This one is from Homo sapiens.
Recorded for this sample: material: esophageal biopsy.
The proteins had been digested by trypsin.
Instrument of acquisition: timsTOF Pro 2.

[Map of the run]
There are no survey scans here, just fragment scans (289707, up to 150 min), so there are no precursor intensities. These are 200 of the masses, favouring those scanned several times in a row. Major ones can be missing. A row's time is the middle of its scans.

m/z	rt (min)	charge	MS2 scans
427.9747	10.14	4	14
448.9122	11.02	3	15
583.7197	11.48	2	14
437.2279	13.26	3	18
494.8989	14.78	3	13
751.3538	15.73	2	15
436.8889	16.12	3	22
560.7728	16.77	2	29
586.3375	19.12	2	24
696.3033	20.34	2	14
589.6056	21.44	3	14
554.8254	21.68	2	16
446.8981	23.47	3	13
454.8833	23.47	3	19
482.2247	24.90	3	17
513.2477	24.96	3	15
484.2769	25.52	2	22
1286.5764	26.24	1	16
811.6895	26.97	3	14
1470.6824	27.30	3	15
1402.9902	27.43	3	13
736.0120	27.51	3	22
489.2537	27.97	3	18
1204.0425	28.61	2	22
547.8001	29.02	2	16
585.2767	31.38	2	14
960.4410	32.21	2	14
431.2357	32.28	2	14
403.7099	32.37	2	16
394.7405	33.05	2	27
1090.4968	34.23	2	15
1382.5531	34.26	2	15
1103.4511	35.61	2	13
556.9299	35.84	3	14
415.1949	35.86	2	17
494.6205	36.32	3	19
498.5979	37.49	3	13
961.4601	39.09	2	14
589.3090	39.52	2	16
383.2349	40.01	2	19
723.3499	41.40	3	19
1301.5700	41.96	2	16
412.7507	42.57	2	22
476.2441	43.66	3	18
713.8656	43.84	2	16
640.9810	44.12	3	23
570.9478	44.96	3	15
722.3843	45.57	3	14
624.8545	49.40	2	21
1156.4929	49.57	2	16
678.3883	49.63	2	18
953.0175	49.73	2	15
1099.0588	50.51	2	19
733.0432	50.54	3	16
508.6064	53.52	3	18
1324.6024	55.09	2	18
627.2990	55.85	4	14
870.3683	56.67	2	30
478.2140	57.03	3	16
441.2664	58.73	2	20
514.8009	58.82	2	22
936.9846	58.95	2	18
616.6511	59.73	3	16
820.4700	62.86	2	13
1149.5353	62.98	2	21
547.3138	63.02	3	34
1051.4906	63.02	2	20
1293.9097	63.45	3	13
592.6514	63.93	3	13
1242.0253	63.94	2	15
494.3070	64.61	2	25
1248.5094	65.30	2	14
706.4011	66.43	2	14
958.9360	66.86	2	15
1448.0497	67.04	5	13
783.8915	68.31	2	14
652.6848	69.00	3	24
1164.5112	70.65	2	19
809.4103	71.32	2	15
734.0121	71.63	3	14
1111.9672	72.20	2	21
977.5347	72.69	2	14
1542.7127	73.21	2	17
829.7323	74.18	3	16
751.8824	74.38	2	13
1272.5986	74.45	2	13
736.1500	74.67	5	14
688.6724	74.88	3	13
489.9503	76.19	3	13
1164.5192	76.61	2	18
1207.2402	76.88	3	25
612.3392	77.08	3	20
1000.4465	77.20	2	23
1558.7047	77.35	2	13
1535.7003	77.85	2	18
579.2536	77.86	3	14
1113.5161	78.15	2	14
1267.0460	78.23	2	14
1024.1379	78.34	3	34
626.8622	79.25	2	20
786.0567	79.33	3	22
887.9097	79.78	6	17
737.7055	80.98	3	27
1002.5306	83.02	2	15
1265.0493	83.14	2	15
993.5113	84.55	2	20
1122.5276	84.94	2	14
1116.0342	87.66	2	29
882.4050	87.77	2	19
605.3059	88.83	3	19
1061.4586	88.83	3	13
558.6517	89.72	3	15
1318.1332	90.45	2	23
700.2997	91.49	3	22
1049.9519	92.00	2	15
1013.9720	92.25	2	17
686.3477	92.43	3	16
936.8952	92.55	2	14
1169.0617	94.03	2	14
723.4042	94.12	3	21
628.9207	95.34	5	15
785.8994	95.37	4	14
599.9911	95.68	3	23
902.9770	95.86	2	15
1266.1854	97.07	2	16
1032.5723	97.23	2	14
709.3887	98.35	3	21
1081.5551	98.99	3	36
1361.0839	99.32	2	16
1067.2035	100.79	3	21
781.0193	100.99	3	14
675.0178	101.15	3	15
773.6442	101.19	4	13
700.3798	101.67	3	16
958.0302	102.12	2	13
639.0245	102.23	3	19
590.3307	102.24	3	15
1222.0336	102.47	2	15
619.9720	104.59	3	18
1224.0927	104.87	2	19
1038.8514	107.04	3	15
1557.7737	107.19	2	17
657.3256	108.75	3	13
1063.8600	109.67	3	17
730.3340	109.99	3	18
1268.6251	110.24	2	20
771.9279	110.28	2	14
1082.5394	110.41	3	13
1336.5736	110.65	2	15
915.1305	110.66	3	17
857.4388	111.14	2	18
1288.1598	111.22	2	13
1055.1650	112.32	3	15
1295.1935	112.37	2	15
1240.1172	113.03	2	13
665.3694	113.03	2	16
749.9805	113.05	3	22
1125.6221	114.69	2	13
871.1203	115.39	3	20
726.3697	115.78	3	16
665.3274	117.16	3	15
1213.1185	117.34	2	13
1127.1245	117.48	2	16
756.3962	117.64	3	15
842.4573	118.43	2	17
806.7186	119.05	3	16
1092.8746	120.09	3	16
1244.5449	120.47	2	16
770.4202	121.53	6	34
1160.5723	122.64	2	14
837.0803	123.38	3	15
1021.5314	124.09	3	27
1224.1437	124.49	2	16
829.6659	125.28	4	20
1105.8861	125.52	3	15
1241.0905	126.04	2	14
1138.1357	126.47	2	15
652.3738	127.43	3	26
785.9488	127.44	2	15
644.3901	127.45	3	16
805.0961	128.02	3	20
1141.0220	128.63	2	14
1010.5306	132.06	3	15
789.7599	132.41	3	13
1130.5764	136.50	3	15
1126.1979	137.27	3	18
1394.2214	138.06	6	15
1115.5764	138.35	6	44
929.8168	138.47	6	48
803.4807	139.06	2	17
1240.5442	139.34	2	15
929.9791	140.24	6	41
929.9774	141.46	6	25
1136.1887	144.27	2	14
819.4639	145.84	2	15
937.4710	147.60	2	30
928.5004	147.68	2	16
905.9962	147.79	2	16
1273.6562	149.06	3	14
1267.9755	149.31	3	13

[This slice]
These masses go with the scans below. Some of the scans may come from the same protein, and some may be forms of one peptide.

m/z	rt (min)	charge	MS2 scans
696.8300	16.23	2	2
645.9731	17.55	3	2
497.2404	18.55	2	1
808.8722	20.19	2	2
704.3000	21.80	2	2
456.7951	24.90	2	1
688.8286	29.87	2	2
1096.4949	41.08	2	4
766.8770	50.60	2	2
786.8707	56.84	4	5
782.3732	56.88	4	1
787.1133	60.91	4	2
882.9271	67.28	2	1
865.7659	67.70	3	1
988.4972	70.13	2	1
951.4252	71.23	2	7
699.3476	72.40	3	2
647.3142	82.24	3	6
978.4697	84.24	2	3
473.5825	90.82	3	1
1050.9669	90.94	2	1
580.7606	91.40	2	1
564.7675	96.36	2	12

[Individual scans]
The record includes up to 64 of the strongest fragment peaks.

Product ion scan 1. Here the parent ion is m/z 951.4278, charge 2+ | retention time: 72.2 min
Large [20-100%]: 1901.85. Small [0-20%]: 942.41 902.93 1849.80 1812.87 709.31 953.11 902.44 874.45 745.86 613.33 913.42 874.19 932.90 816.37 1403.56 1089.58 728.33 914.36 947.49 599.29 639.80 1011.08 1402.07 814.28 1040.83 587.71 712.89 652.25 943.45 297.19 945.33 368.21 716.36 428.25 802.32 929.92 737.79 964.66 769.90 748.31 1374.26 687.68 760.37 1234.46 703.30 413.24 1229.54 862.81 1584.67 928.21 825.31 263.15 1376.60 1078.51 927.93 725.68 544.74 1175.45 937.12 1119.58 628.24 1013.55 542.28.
Possible identities: {"GGSLLAGGGGFGGGSLS(+79.97)GGGGSR": "unlikely, 20%", "GGSLLAGGGGFGGGSLSGGGGS(+79.97)R": "unlikely, 20%", "GGSLLAGGGGFGGGS(+79.97)LSGGGGSR": "unlikely, 15%", "something else": "possible, 45%"}
The doubt is over which residue is modified.
Protein: Keratin, type I cytoskeletal 15 (KRT15, P19012) (or a close relative), a common contaminant, if the peptide is right
Fragment assignments, assuming the first:
* 914.36 = y10
* 1403.56 = y17
* 737.79 = y18^2+ +A
* 428.25 = b5
* 613.33 = b8 +AGG
* 874.45 = b11 +GGF
* 1376.60 = y18-98
* 902.44 = precursor-98^2+
* 942.41 = precursor-18^2+

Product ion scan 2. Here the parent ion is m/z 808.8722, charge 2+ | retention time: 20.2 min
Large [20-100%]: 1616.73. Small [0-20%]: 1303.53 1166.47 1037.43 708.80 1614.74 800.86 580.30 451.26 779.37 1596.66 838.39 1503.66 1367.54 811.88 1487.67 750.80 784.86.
Possible identities: {"LSLHEEEGSSGSEQK": "probable, 90%"}
Protein: Ankyrin-3 (ANK3, Q12955)
Fragment assignments:
* 1037.43 = y10
* 1166.47 = y11 +E
* 1303.53 = y12 +H
* 708.80 = y13^2+ +L
* 1503.66 = y14 +S
* 451.26 = b4
* 580.30 = b5 +E
* 838.39 = b7 +EE
* 1616.73 = precursor

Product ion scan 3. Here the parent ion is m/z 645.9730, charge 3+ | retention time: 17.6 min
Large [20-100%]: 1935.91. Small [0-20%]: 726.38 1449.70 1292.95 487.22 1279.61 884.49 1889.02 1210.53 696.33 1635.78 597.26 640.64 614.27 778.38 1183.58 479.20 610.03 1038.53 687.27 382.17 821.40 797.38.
Possible identities: {"YSKWGGSSEEVPGGPWGR": "possible, 55%", "something else": "possible, 45%"}
Protein: C-type lectin domain family 4 member G (CLEC4G, Q6UXB4), if the peptide is right
Fragment assignments:
* 726.38 = y7
* 1210.53 = b11
* 597.26 = b11-17^2+
* 1935.91 = precursor

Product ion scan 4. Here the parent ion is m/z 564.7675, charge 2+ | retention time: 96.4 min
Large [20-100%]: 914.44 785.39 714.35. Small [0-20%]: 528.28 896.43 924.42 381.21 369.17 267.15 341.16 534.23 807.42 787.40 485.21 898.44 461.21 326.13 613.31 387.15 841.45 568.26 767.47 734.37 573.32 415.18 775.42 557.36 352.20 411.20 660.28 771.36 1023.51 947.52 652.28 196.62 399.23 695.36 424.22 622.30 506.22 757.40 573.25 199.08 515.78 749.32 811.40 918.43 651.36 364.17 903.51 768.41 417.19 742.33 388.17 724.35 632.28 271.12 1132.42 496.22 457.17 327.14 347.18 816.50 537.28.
Possible identities: {"DVEAWFFSK": "confident, 99%"}
Protein: Keratin, type I cytoskeletal 15 (KRT15, P19012) (or a close relative), a common contaminant
Fragment assignments:
* 381.21 = y3 +FSK
* 528.28 = y4 +F
* 714.35 = y5 +W
* 785.39 = y6 +A
* 914.44 = y7 +E
* 415.18 = b4
* 896.43 = y7-18
* 534.23 = int. EAWF

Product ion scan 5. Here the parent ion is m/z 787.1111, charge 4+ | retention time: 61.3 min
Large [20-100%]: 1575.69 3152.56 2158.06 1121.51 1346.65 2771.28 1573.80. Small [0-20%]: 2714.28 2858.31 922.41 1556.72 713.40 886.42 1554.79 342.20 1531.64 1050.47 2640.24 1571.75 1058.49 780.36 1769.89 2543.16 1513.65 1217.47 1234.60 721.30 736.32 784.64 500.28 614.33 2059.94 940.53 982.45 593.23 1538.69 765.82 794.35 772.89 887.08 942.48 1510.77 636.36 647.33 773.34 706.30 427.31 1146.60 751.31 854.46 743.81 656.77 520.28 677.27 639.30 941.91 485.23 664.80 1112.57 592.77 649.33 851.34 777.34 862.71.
Possible identities: {"EASSGGGGSSSNFHIN(+0.98)VEESVDGQVVSSHKR": "possible, 50%", "EASSGGGGSSSN(+0.98)FHINVEESVDGQVVSSHKR": "unlikely, 20%", "something else": "unlikely, 30%"}
The doubt is over which residue is modified.
Protein: Keratin, type I cytoskeletal 15 (KRT15, P19012) (or a close relative), a common contaminant, if the peptide is right
Fragment assignments, assuming the first:
* 614.33 = y5
* 713.40 = y6 +V
* 940.53 = y8 +QV
* 1112.57 = y10 +DG
* 942.48 = y17^2+
* 2543.16 = y23
* 886.42 = y25^3+ +GG
* 2714.28 = y26 +G
* 2771.28 = y27 +G
* 2858.31 = y28 +S
* 982.45 = y29^3+ +S
* 2640.24 = y25-17
* 851.34 = b18-17^2+

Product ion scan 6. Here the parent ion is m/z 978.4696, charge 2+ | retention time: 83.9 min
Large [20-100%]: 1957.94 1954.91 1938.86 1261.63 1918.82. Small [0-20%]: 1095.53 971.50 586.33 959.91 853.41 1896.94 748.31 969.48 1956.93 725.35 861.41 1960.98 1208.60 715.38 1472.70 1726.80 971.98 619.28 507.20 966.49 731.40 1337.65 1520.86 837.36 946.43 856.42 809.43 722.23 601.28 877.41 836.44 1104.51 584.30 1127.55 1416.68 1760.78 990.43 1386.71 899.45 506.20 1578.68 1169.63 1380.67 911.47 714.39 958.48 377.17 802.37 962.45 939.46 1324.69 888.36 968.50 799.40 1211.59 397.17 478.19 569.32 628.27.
Possible identities: {"TM(+15.99)QELEIELQSQLSM(+31.99)K": "possible, 45%", "something else": "possible, 55%"}
Protein: Keratin, type I cytoskeletal 15 (KRT15, P19012) (or a close relative), a common contaminant, if the peptide is right
Fragment assignments:
* 397.17 = y3 +SM(+31.99)K
* 725.35 = y6 +SQL
* 853.41 = y7 +Q
* 966.49 = y8 +L
* 1095.53 = y9 +E
* 1208.60 = y10 +I
* 1337.65 = y11 +E
* 506.20 = b4
* 619.28 = b5 +L
* 748.31 = b6 +E
* 861.41 = b7 +I
* 990.43 = b8 +E
* 478.19 = a4
* 962.45 = a8
* 969.48 = precursor-18^2+

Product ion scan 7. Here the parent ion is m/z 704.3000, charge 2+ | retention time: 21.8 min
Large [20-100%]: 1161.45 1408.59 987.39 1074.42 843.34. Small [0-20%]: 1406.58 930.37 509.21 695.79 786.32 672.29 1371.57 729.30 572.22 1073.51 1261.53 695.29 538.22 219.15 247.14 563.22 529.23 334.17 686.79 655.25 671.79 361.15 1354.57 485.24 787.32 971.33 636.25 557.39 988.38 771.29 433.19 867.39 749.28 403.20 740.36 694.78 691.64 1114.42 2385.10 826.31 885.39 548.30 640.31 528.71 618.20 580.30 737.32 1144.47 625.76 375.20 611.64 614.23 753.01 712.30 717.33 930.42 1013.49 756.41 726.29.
Possible identities: {"FVSSGSGGGYGGGM(+31.99)R": "probable, 85%", "something else": "unlikely, 15%"}
Protein: Keratin, type I cytoskeletal 15 (KRT15, P19012) (or a close relative), a common contaminant
Fragment assignments:
* 509.21 = y5
* 729.30 = y7 +GY
* 786.32 = y8 +G
* 843.34 = y9 +G
* 930.37 = y10 +S
* 987.39 = y11 +G
* 1074.42 = y12 +S
* 1161.45 = y13 +S
* 247.14 = b2 +FV
* 334.17 = b3 +S
* 655.25 = y6-17
* 826.31 = y9-17
* 528.71 = y12-18^2+
* 572.22 = y13-18^2+
* 695.29 = precursor-18^2+

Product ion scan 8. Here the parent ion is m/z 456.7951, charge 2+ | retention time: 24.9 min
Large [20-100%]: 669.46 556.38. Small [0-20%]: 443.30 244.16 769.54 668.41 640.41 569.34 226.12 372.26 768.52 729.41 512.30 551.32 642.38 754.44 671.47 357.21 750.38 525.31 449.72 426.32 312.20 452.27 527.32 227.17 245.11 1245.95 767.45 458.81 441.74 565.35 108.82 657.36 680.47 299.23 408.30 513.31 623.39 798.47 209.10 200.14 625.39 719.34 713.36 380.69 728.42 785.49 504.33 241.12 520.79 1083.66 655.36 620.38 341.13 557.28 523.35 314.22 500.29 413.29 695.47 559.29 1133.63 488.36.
Possible identities: {"GSVLLAKPK": "confident, 99%"}
Protein: Dedicator of cytokinesis protein 9 (DOCK9, Q9BZ29)
Fragment assignments:
* 244.16 = y2 +PK
* 372.26 = y3 +K
* 443.30 = y4 +A
* 556.38 = y5 +L
* 669.46 = y6 +L
* 768.52 = y7 +V
* 357.21 = b4
* 227.17 = int. LL

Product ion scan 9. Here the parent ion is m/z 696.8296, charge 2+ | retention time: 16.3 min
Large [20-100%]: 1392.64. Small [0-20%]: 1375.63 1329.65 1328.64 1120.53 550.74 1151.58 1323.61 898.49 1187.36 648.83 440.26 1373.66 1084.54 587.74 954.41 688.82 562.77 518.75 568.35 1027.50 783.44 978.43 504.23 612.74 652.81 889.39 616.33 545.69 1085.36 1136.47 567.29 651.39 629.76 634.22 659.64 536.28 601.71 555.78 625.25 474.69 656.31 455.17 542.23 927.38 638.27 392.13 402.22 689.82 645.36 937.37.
Possible identities: {"AFM(+15.99)EDNTKPAPR": "probable, 90%"}
Protein: Olfactomedin-like protein 1 (OLFML1, Q6UWY5)
Fragment assignments:
* 440.26 = y4
* 568.35 = y5 +K
* 783.44 = y7 +NT
* 898.49 = y8 +D
* 651.39 = y6-18
* 652.81 = y11-17^2+

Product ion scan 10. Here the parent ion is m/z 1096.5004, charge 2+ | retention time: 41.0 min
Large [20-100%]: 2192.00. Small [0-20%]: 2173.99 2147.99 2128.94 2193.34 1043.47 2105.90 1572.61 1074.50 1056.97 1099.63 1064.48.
Possible identities: {"TEELNKEVASNTEM(+15.99)IQTSK with an aluminium ion in place of three protons (+23.958 Da) (unlocalised)": "possible, 40%", "something else": "possible, 60%"}
Protein: Keratin, type I cytoskeletal 15 (KRT15, P19012) (or a close relative), a common contaminant, if the peptide is right
Fragment assignments:
* 2192.00 = precursor

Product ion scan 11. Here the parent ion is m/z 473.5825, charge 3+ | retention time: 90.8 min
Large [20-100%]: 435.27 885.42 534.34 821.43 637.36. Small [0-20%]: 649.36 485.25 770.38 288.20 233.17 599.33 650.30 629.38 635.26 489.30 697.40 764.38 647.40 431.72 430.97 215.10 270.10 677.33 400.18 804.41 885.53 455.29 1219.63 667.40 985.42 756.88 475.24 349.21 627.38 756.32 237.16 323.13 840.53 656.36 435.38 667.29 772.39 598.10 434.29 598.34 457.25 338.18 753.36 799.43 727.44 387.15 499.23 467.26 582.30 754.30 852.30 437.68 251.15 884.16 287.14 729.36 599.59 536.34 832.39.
Possible identities: {"LHSFLGDDVFLR": "confident, 99%"}
Protein: Glycogen phosphorylase, liver form (PYGL, P06737)
Fragment assignments:
* 288.20 = y2 +LR
* 435.27 = y3 +F
* 534.34 = y4 +V
* 649.36 = y5 +D
* 764.38 = y6 +D
* 821.43 = y7 +G
* 251.15 = b2 +LH
* 338.18 = b3 +S
* 485.25 = b4 +F
* 598.34 = b5 +L
* 770.38 = b7 +GD
* 885.42 = b8 +D
* 457.25 = a4
* 215.10 = int. DV
* 387.15 = int. GDDV

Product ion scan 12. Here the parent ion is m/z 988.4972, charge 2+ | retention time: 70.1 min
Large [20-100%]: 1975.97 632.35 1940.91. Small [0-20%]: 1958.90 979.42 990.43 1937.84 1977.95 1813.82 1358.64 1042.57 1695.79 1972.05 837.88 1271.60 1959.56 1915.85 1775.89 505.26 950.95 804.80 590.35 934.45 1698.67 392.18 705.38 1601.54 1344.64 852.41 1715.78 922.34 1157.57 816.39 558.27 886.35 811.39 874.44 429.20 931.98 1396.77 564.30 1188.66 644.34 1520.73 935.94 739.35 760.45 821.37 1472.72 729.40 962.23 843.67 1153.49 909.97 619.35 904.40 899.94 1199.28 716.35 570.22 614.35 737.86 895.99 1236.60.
Possible identities: {"IYDILSDNGPQQPSTTVK": "probable, 90%"}
Protein: Erbin (ERBIN, Q96RT1)
Fragment assignments:
* 632.35 = y6
* 1042.57 = y10
* 1271.60 = y12 +DN
* 1358.64 = y13 +S
* 392.18 = b3 +IYD
* 505.26 = b4 +I
* 705.38 = b6 +LS
* 934.45 = b8 +DN
* 1344.64 = b12
* 614.35 = y6-18

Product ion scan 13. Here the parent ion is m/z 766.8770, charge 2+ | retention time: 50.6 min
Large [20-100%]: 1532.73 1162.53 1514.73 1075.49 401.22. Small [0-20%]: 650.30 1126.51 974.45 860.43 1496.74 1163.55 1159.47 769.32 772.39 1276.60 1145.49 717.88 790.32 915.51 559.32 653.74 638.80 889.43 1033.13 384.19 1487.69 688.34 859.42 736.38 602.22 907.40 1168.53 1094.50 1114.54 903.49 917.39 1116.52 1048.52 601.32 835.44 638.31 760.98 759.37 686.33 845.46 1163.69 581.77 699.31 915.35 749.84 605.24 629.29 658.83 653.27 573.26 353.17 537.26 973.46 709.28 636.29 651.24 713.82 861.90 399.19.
Possible identities: {"GSLISTDSGNSLPER": "confident, 99%"}
Protein: Dedicator of cytokinesis protein 9 (DOCK9, Q9BZ29)
Fragment assignments:
* 401.22 = y3 +PER
* 601.32 = y5 +SL
* 772.39 = y7 +GN
* 859.42 = y8 +S
* 974.45 = y9 +D
* 1075.49 = y10 +T
* 1162.53 = y11 +S
* 581.77 = y11^2+
* 638.31 = y12^2+ +I
* 384.19 = y3-17
* 1145.49 = y11-17
* 573.26 = y11-17^2+
* 629.29 = y12-18^2+
* 686.33 = y13-17^2+
* 1114.54 = b12-18

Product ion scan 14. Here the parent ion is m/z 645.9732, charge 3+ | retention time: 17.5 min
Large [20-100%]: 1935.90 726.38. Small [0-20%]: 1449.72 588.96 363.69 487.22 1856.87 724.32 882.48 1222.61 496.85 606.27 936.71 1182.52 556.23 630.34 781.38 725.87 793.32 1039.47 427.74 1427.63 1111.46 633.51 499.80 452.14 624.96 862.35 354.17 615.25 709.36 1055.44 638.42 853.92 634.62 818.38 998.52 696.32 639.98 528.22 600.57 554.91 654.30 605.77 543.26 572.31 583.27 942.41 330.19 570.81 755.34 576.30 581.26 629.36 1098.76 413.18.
Possible identities: {"YSKWGGSSEEVPGGPWGR": "possible, 60%", "something else": "possible, 40%"}
Protein: C-type lectin domain family 4 member G (CLEC4G, Q6UXB4), if the peptide is right
Fragment assignments:
* 726.38 = y7
* 363.69 = y7^2+
* 1111.46 = b10
* 556.23 = b10^2+
* 605.77 = b11^2+ +V
* 654.30 = b12^2+ +P
* 639.98 = precursor-18^3+
* 1935.90 = precursor

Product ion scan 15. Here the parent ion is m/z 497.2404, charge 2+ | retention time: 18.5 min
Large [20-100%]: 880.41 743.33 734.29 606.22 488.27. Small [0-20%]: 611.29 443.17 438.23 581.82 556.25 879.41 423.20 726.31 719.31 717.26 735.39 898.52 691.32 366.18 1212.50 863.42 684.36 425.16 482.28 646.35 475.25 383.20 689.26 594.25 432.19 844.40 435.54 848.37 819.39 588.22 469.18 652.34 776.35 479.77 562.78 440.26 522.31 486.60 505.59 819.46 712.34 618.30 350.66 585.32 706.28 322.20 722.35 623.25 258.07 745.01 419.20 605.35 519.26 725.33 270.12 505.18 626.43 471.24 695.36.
Possible identities: {"IHDW(+3.99)YQK": "probable, 90%"}
Protein: Keratin, type I cytoskeletal 15 (KRT15, P19012) (or a close relative), a common contaminant
Fragment assignments:
* 438.23 = y3 +YQK
* 743.33 = y5 +DW(+3.99)
* 880.41 = y6 +H
* 366.18 = b3 +IHD
* 556.25 = b4 +W(+3.99)
* 719.31 = b5 +Y
* 611.29 = y4-17
* 725.33 = y5-18
* 726.31 = y5-17
* 432.19 = y6-17^2+
* 691.32 = a5
* 443.17 = int. HDW(+3.99)

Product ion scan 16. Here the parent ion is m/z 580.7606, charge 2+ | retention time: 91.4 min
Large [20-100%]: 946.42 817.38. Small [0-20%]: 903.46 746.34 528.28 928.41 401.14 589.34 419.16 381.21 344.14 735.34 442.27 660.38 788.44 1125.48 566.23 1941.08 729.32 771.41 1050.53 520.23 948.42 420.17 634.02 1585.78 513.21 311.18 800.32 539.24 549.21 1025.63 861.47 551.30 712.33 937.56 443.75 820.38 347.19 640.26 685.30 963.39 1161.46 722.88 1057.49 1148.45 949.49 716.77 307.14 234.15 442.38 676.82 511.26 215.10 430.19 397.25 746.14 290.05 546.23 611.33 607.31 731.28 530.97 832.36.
Compared with scan 4, this peptide measures about 31.99 Da heavier. The peaks in common include scan 4's y3 and y4. Moved by the same mass: scan 4's y5 to 746.34, y6 to 817.38, y7 to 946.42.
Possible identities: {"DVEAW(+31.99)FFSK": "probable, 90%"}
Protein: Keratin, type I cytoskeletal 15 (KRT15, P19012) (or a close relative), a common contaminant
Fragment assignments:
* 234.15 = y2 +SK
* 381.21 = y3 +F
* 528.28 = y4 +F
* 746.34 = y5 +W(+31.99)
* 817.38 = y6 +A
* 946.42 = y7 +E
* 215.10 = b2 +DV
* 344.14 = b3 +E
* 511.26 = y4-17
* 729.32 = y5-17
* 928.41 = y7-18
* 401.14 = int. EAW(+31.99)-18
* 419.16 = int. EAW(+31.99)
* 513.21 = int. W(+31.99)FF

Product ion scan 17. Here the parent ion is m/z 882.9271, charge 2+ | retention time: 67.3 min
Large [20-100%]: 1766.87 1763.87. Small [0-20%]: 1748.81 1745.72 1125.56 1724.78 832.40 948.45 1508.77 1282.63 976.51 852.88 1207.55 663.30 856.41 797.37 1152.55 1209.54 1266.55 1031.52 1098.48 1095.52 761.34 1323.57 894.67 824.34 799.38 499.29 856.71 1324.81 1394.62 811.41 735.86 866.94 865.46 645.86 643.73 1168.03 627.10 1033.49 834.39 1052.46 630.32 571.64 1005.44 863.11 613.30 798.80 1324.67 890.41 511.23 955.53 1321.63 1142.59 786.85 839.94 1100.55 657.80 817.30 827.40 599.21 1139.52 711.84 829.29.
Possible identities: {"GSLLAGGGGFGGGSLSGGGGSR": "probable, 90%"}
Protein: Keratin, type I cytoskeletal 15 (KRT15, P19012) (or a close relative), a common contaminant
Fragment assignments:
* 834.39 = y10
* 948.45 = y12 +GG
* 1095.52 = y13 +F
* 1152.55 = y14 +G
* 1209.54 = y15 +G
* 1394.62 = y18 +AGG
* 499.29 = b6

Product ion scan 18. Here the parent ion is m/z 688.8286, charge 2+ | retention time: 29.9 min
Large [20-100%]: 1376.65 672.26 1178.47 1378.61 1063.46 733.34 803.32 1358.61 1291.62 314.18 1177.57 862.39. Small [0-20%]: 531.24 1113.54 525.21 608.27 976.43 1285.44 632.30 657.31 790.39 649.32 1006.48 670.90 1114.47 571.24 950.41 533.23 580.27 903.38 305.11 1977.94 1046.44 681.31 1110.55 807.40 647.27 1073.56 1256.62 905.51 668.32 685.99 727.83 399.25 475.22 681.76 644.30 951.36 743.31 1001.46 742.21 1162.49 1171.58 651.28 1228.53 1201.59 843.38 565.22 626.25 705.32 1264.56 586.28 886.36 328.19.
Possible identities: {"ISLSNESNKVN(+0.98)GN": "probable, 85%", "ISLSNESN(+0.98)KVNGN": "unlikely, 5%", "ISLSNESNKVNGN(+0.98)": "unlikely, 5%"}
The doubt is over which residue is modified.
Protein: Glycogen phosphorylase, liver form (PYGL, P06737)
Fragment assignments, assuming the first:
* 305.11 = y3 +N(+0.98)GN
* 733.34 = y7
* 862.39 = y8 +E
* 976.43 = y9 +N
* 1063.46 = y10 +S
* 1046.44 = y10-17

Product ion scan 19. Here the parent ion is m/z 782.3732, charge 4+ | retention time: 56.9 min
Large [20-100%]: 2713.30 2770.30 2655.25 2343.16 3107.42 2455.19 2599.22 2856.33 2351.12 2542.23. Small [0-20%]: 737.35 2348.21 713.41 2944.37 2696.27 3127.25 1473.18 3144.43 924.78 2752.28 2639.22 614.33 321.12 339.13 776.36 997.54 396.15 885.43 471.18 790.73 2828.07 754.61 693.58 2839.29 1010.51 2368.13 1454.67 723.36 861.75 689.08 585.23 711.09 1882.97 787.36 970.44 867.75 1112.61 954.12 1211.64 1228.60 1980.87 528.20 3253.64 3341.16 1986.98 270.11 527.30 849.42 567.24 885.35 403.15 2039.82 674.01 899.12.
Possible identities: {"EASS(-18.01)GGGGSSSNFHINVEESVDGQVVSSHKR": "unlikely, 35%", "EAS(-18.01)SGGGGSSSNFHINVEESVDGQVVSSHKR": "unlikely, 30%", "E(-18.01)ASSGGGGSSSNFHINVEESVDGQVVSSHKR": "unlikely, 25%", "something else": "unlikely, 10%"}
The doubt is over which residue is modified.
Protein: Keratin, type I cytoskeletal 15 (KRT15, P19012) (or a close relative), a common contaminant
Fragment assignments, assuming the first:
* 527.30 = y4
* 614.33 = y5 +S
* 713.41 = y6 +V
* 997.54 = y9 +GQV
* 1211.64 = y11 +VD
* 885.43 = y16^2+
* 1882.97 = y17 +I
* 1010.51 = y18^2+ +H
* 674.01 = y18^3+
* 2368.13 = y21 +SNF
* 2455.19 = y22 +S
* 2542.23 = y23 +S
* 2599.22 = y24 +G
* 2713.30 = y26 +GG
* 2770.30 = y27 +G
* 2839.29 = y28 +S(-18.01)
* 471.18 = b6
* 528.20 = b7 +G
* 585.23 = b8 +G
* 2351.12 = y21-17
* 2639.22 = y25-17
* 2696.27 = y26-17
* 2752.28 = y27-18
* 1454.67 = y29-18^2+
* 270.11 = b3-18
* 339.13 = b4-18
* 396.15 = b5-18

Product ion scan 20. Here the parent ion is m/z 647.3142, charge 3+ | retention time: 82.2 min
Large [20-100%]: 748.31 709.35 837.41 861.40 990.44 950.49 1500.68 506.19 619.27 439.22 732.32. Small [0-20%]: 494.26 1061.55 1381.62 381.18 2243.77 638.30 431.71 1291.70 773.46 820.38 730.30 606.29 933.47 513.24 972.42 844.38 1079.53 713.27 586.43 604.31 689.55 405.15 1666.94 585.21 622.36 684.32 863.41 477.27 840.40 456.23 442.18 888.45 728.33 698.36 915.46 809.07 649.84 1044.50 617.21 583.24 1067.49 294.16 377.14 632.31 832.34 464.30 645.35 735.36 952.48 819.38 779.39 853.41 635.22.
Possible identities: {"TM(+15.99)QELEIELQSQLSM(+15.99)K": "confident, 99%"}
Protein: Keratin, type I cytoskeletal 15 (KRT15, P19012) (or a close relative), a common contaminant
Fragment assignments:
* 381.18 = y3 +SM(+15.99)K
* 494.26 = y4 +L
* 709.35 = y6 +SQ
* 837.41 = y7 +Q
* 950.49 = y8 +L
* 1079.53 = y9 +E
* 506.19 = b4
* 619.27 = b5 +L
* 748.31 = b6 +E
* 861.40 = b7 +I
* 990.44 = b8 +E
* 604.31 = y5-18
* 645.35 = y6-64
* 820.38 = y7-17
* 933.47 = y8-17
* 684.32 = b6-64
* 730.30 = b6-18
* 972.42 = b8-18

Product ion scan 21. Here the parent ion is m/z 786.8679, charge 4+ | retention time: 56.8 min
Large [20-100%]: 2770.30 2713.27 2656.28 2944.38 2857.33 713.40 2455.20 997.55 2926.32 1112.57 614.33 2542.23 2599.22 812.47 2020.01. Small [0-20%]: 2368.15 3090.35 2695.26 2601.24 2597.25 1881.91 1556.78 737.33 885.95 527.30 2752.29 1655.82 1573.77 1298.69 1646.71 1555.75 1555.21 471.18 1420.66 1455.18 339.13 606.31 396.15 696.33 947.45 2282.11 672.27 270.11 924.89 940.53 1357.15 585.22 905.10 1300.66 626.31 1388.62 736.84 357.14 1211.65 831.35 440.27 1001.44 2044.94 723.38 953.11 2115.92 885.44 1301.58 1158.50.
Possible identities: {"EASSGGGGSSSNFHINVEESVDGQVVSSHKR": "confident, 99%"}
Protein: Keratin, type I cytoskeletal 15 (KRT15, P19012) (or a close relative), a common contaminant
Fragment assignments:
* 440.27 = y3 +HKR
* 527.30 = y4 +S
* 614.33 = y5 +S
* 713.40 = y6 +V
* 812.47 = y7 +V
* 940.53 = y8 +Q
* 997.55 = y9 +G
* 1112.57 = y10 +D
* 1211.65 = y11 +V
* 1298.69 = y12 +S
* 1556.78 = y14 +EE
* 1655.82 = y15 +V
* 885.44 = y16^2+ +N
* 2020.01 = y18 +HI
* 2368.15 = y21 +SNF
* 2455.20 = y22 +S
* 2542.23 = y23 +S
* 2599.22 = y24 +G
* 2656.28 = y25 +G
* 2713.27 = y26 +G
* 1357.15 = y26^2+
* 905.10 = y26^3+
* 2770.30 = y27 +G
* 2857.33 = y28 +S
* 953.11 = y28^3+
* 2944.38 = y29 +S
* 736.84 = y29^4+
* 2695.26 = y26-18
* 2752.29 = y27-18
* 1420.66 = y28-17^2+
* 2926.32 = y29-18
* 270.11 = b3-18
* 357.14 = b4-18
* 471.18 = b6-18
* 585.22 = b8-18
* 1158.50 = b24-17^2+

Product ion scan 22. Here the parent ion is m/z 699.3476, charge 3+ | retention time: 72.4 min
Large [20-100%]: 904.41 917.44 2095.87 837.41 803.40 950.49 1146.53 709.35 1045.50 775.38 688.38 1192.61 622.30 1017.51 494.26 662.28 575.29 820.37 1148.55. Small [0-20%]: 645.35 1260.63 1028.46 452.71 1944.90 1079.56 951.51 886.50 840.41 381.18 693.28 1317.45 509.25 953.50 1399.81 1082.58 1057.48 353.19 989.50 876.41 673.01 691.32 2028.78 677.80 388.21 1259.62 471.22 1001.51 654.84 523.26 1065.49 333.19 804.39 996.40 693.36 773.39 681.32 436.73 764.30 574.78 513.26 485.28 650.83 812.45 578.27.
Against scan 20, this peptide measures about 156.10 Da heavier. Recurring here: that scan's y3, y4, y6, y7 and y8. Moved by the same mass: that scan's b4 to 662.28 (b5 here), b5 to 775.38 (b6 here), b6 to 904.41 (b7 here), b7 to 1017.51 (b8 here), b8 to 1146.53 (b9 here).
Possible identities: {"RTM(+15.99)QELEIELQSQLSM(+15.99)K": "confident, 99%"}
Protein: Keratin, type I cytoskeletal 15 (KRT15, P19012) (or a close relative), a common contaminant
Fragment assignments:
* 381.18 = y3 +SM(+15.99)K
* 494.26 = y4 +L
* 709.35 = y6 +SQ
* 837.41 = y7 +Q
* 950.49 = y8 +L
* 1192.61 = y10 +IE
* 662.28 = b5
* 775.38 = b6 +L
* 904.41 = b7 +E
* 452.71 = b7^2+
* 1017.51 = b8 +I
* 509.25 = b8^2+
* 1146.53 = b9 +E
* 1259.62 = b10 +L
* 645.35 = y6-64
* 820.37 = y7-17
* 773.39 = y13-18^2+
* 953.50 = b8-64
* 876.41 = a7
* 989.50 = a8
* 693.36 = precursor-18^3+
* 1260.63 = b10 iso1

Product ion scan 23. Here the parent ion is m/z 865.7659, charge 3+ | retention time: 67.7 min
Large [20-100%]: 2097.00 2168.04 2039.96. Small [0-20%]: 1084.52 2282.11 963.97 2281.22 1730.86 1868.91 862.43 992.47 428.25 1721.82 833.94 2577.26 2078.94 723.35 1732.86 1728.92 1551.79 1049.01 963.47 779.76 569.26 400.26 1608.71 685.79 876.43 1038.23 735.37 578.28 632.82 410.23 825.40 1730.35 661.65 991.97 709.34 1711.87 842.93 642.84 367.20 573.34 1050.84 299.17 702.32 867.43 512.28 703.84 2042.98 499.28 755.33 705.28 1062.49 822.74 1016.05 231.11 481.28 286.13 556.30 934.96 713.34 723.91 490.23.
Possible identities: {"GGSLLAGGGGFGGGSLSGGGGSR(+14.02)SISASSAR": "unlikely, 30%", "something else": "likely, 70%"}
Protein: Keratin, type I cytoskeletal 15 (KRT15, P19012) (or a close relative), a common contaminant, if the peptide is right
Fragment assignments:
* 578.28 = y6
* 1721.82 = y20
* 1868.91 = y21 +F
* 934.96 = y21^2+
* 963.47 = y22^2+ +G
* 991.97 = y23^2+ +G
* 2039.96 = y24 +G
* 2097.00 = y25 +G
* 1049.01 = y25^2+
* 2168.04 = y26 +A
* 1084.52 = y26^2+
* 428.25 = b5
* 499.28 = b6 +A
* 556.30 = b7 +G
* 410.23 = b5-18
* 481.28 = b6-18
* 299.17 = int. LAGG
* 963.97 = y22^2+ iso1
* 992.47 = y23^2+ iso1

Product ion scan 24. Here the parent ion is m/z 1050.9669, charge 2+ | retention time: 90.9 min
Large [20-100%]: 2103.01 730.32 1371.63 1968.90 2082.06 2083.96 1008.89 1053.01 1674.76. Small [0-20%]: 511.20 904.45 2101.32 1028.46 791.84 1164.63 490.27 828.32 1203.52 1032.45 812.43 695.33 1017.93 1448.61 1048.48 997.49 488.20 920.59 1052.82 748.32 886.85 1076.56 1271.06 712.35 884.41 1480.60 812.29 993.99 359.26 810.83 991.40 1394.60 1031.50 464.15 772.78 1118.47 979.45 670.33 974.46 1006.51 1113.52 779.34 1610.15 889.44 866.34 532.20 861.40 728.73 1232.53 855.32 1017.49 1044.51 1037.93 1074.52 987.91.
Possible identities: {"ELGDDSLPAEGYM(+15.99)GFSLGAR": "possible, 60%", "something else": "possible, 40%"}
Protein: Ankyrin-3 (ANK3, Q12955), if the peptide is right
Fragment assignments:
* 1017.49 = y9
* 1074.52 = y10 +G
* 1371.63 = y13 +PAE
* 730.32 = b7
* 1394.60 = b13

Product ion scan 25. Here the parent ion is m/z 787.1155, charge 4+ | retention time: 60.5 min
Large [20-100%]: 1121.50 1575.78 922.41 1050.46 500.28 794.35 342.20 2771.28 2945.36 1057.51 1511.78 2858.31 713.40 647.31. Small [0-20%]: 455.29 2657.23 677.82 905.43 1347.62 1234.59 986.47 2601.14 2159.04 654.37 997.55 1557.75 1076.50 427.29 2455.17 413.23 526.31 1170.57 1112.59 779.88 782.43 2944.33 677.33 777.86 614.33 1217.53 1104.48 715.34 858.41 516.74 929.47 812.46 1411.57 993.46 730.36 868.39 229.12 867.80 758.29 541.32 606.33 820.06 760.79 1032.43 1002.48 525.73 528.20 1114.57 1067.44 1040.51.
Possible identities: {"EASSGGGGSSSNFHINVEESVDGQVVSSHKR picked at isotope +1": "possible, 50%", "EASSGGGGSSSN(+0.98)FHINVEESVDGQVVSSHKR": "unlikely, 15%", "EASSGGGGSSSNFHIN(+0.98)VEESVDGQVVSSHKR": "unlikely, 15%", "something else": "unlikely, 20%"}
Protein: Keratin, type I cytoskeletal 15 (KRT15, P19012) (or a close relative), a common contaminant, if the peptide is right
Fragment assignments, assuming the first:
* 614.33 = y5
* 713.40 = y6 +V
* 812.46 = y7 +V
* 997.55 = y9 +GQ
* 1112.59 = y10 +D
* 606.33 = y11^2+ +V
* 2455.17 = y22
* 2944.33 = y29
* 528.20 = b7-18
* 2601.14 = b27-17
* 2945.36 = y29 iso1

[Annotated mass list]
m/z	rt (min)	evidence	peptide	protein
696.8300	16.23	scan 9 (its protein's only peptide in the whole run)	AFM(+15.99)EDNTKPAPR	OLFML1 (rests on one peptide)
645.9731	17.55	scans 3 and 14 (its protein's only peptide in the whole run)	YSKWGGSSEEVPGGPWGR (uncertain)	CLEC4G, if the peptide is right (rests on one peptide)
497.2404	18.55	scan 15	IHDW(+3.99)YQK	KRT15 (or a close relative), a contaminant
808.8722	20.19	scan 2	LSLHEEEGSSGSEQK	ANK3
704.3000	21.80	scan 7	FVSSGSGGGYGGGM(+31.99)R	KRT15 (or a close relative), a contaminant
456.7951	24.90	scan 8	GSVLLAKPK	DOCK9
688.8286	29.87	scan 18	ISLSNESNKVN(+0.98)GN (site uncertain)	PYGL
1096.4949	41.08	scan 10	TEELNKEVASNTEM(+15.99)IQTSK + an aluminium ion in place of three protons (+23.958 Da) (site open) (only a guess)	KRT15 (or a close relative), a contaminant, if the peptide is right
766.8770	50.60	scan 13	GSLISTDSGNSLPER	DOCK9
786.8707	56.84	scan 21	EASSGGGGSSSNFHINVEESVDGQVVSSHKR	KRT15 (or a close relative), a contaminant
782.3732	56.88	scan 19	EASS(-18.01)GGGGSSSNFHINVEESVDGQVVSSHKR (site uncertain)	KRT15 (or a close relative), a contaminant
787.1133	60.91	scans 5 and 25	EASSGGGGSSSNFHINVEESVDGQVVSSHKR picked at isotope +1 (uncertain)	KRT15 (or a close relative), a contaminant, if the peptide is right
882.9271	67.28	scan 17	GSLLAGGGGFGGGSLSGGGGSR	KRT15 (or a close relative), a contaminant
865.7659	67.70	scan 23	GGSLLAGGGGFGGGSLSGGGGSR(+14.02)SISASSAR (only a guess)	KRT15 (or a close relative), a contaminant, if the peptide is right
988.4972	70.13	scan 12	IYDILSDNGPQQPSTTVK	ERBIN
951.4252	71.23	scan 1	GGSLLAGGGGFGGGSLS(+79.97)GGGGSR (only a guess)	KRT15 (or a close relative), a contaminant, if the peptide is right
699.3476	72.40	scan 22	RTM(+15.99)QELEIELQSQLSM(+15.99)K	KRT15 (or a close relative), a contaminant
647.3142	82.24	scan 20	TM(+15.99)QELEIELQSQLSM(+15.99)K	KRT15 (or a close relative), a contaminant
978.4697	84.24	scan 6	TM(+15.99)QELEIELQSQLSM(+31.99)K (only a guess)	KRT15 (or a close relative), a contaminant, if the peptide is right
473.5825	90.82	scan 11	LHSFLGDDVFLR	PYGL
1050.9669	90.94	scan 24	ELGDDSLPAEGYM(+15.99)GFSLGAR (uncertain)	ANK3, if the peptide is right
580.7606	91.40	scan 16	DVEAW(+31.99)FFSK	KRT15 (or a close relative), a contaminant
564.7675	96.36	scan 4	DVEAWFFSK	KRT15 (or a close relative), a contaminant

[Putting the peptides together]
- Scans 4, 7, 15, 16, 17, 19, 20, 21 and 22: 7 peptides of Keratin, type I cytoskeletal 15 (KRT15, P19012), a common contaminant. These scans cover residues 21-42, 51-65, 137-143, 292-300, 327-343 and 424-454 of its 456 residues. Scans 1, 5, 6, 10, 23 and 25 may belong here too.
- Scans 8 and 13: 2 peptides of Dedicator of cytokinesis protein 9 (DOCK9, Q9BZ29). These scans cover residues 39-47 and 1254-1268 of its 2069 residues.
- Scans 11 and 18: 2 peptides of Glycogen phosphorylase, liver form (PYGL, P06737). These scans cover residues 522-533 and 835-847 of its 847 residues.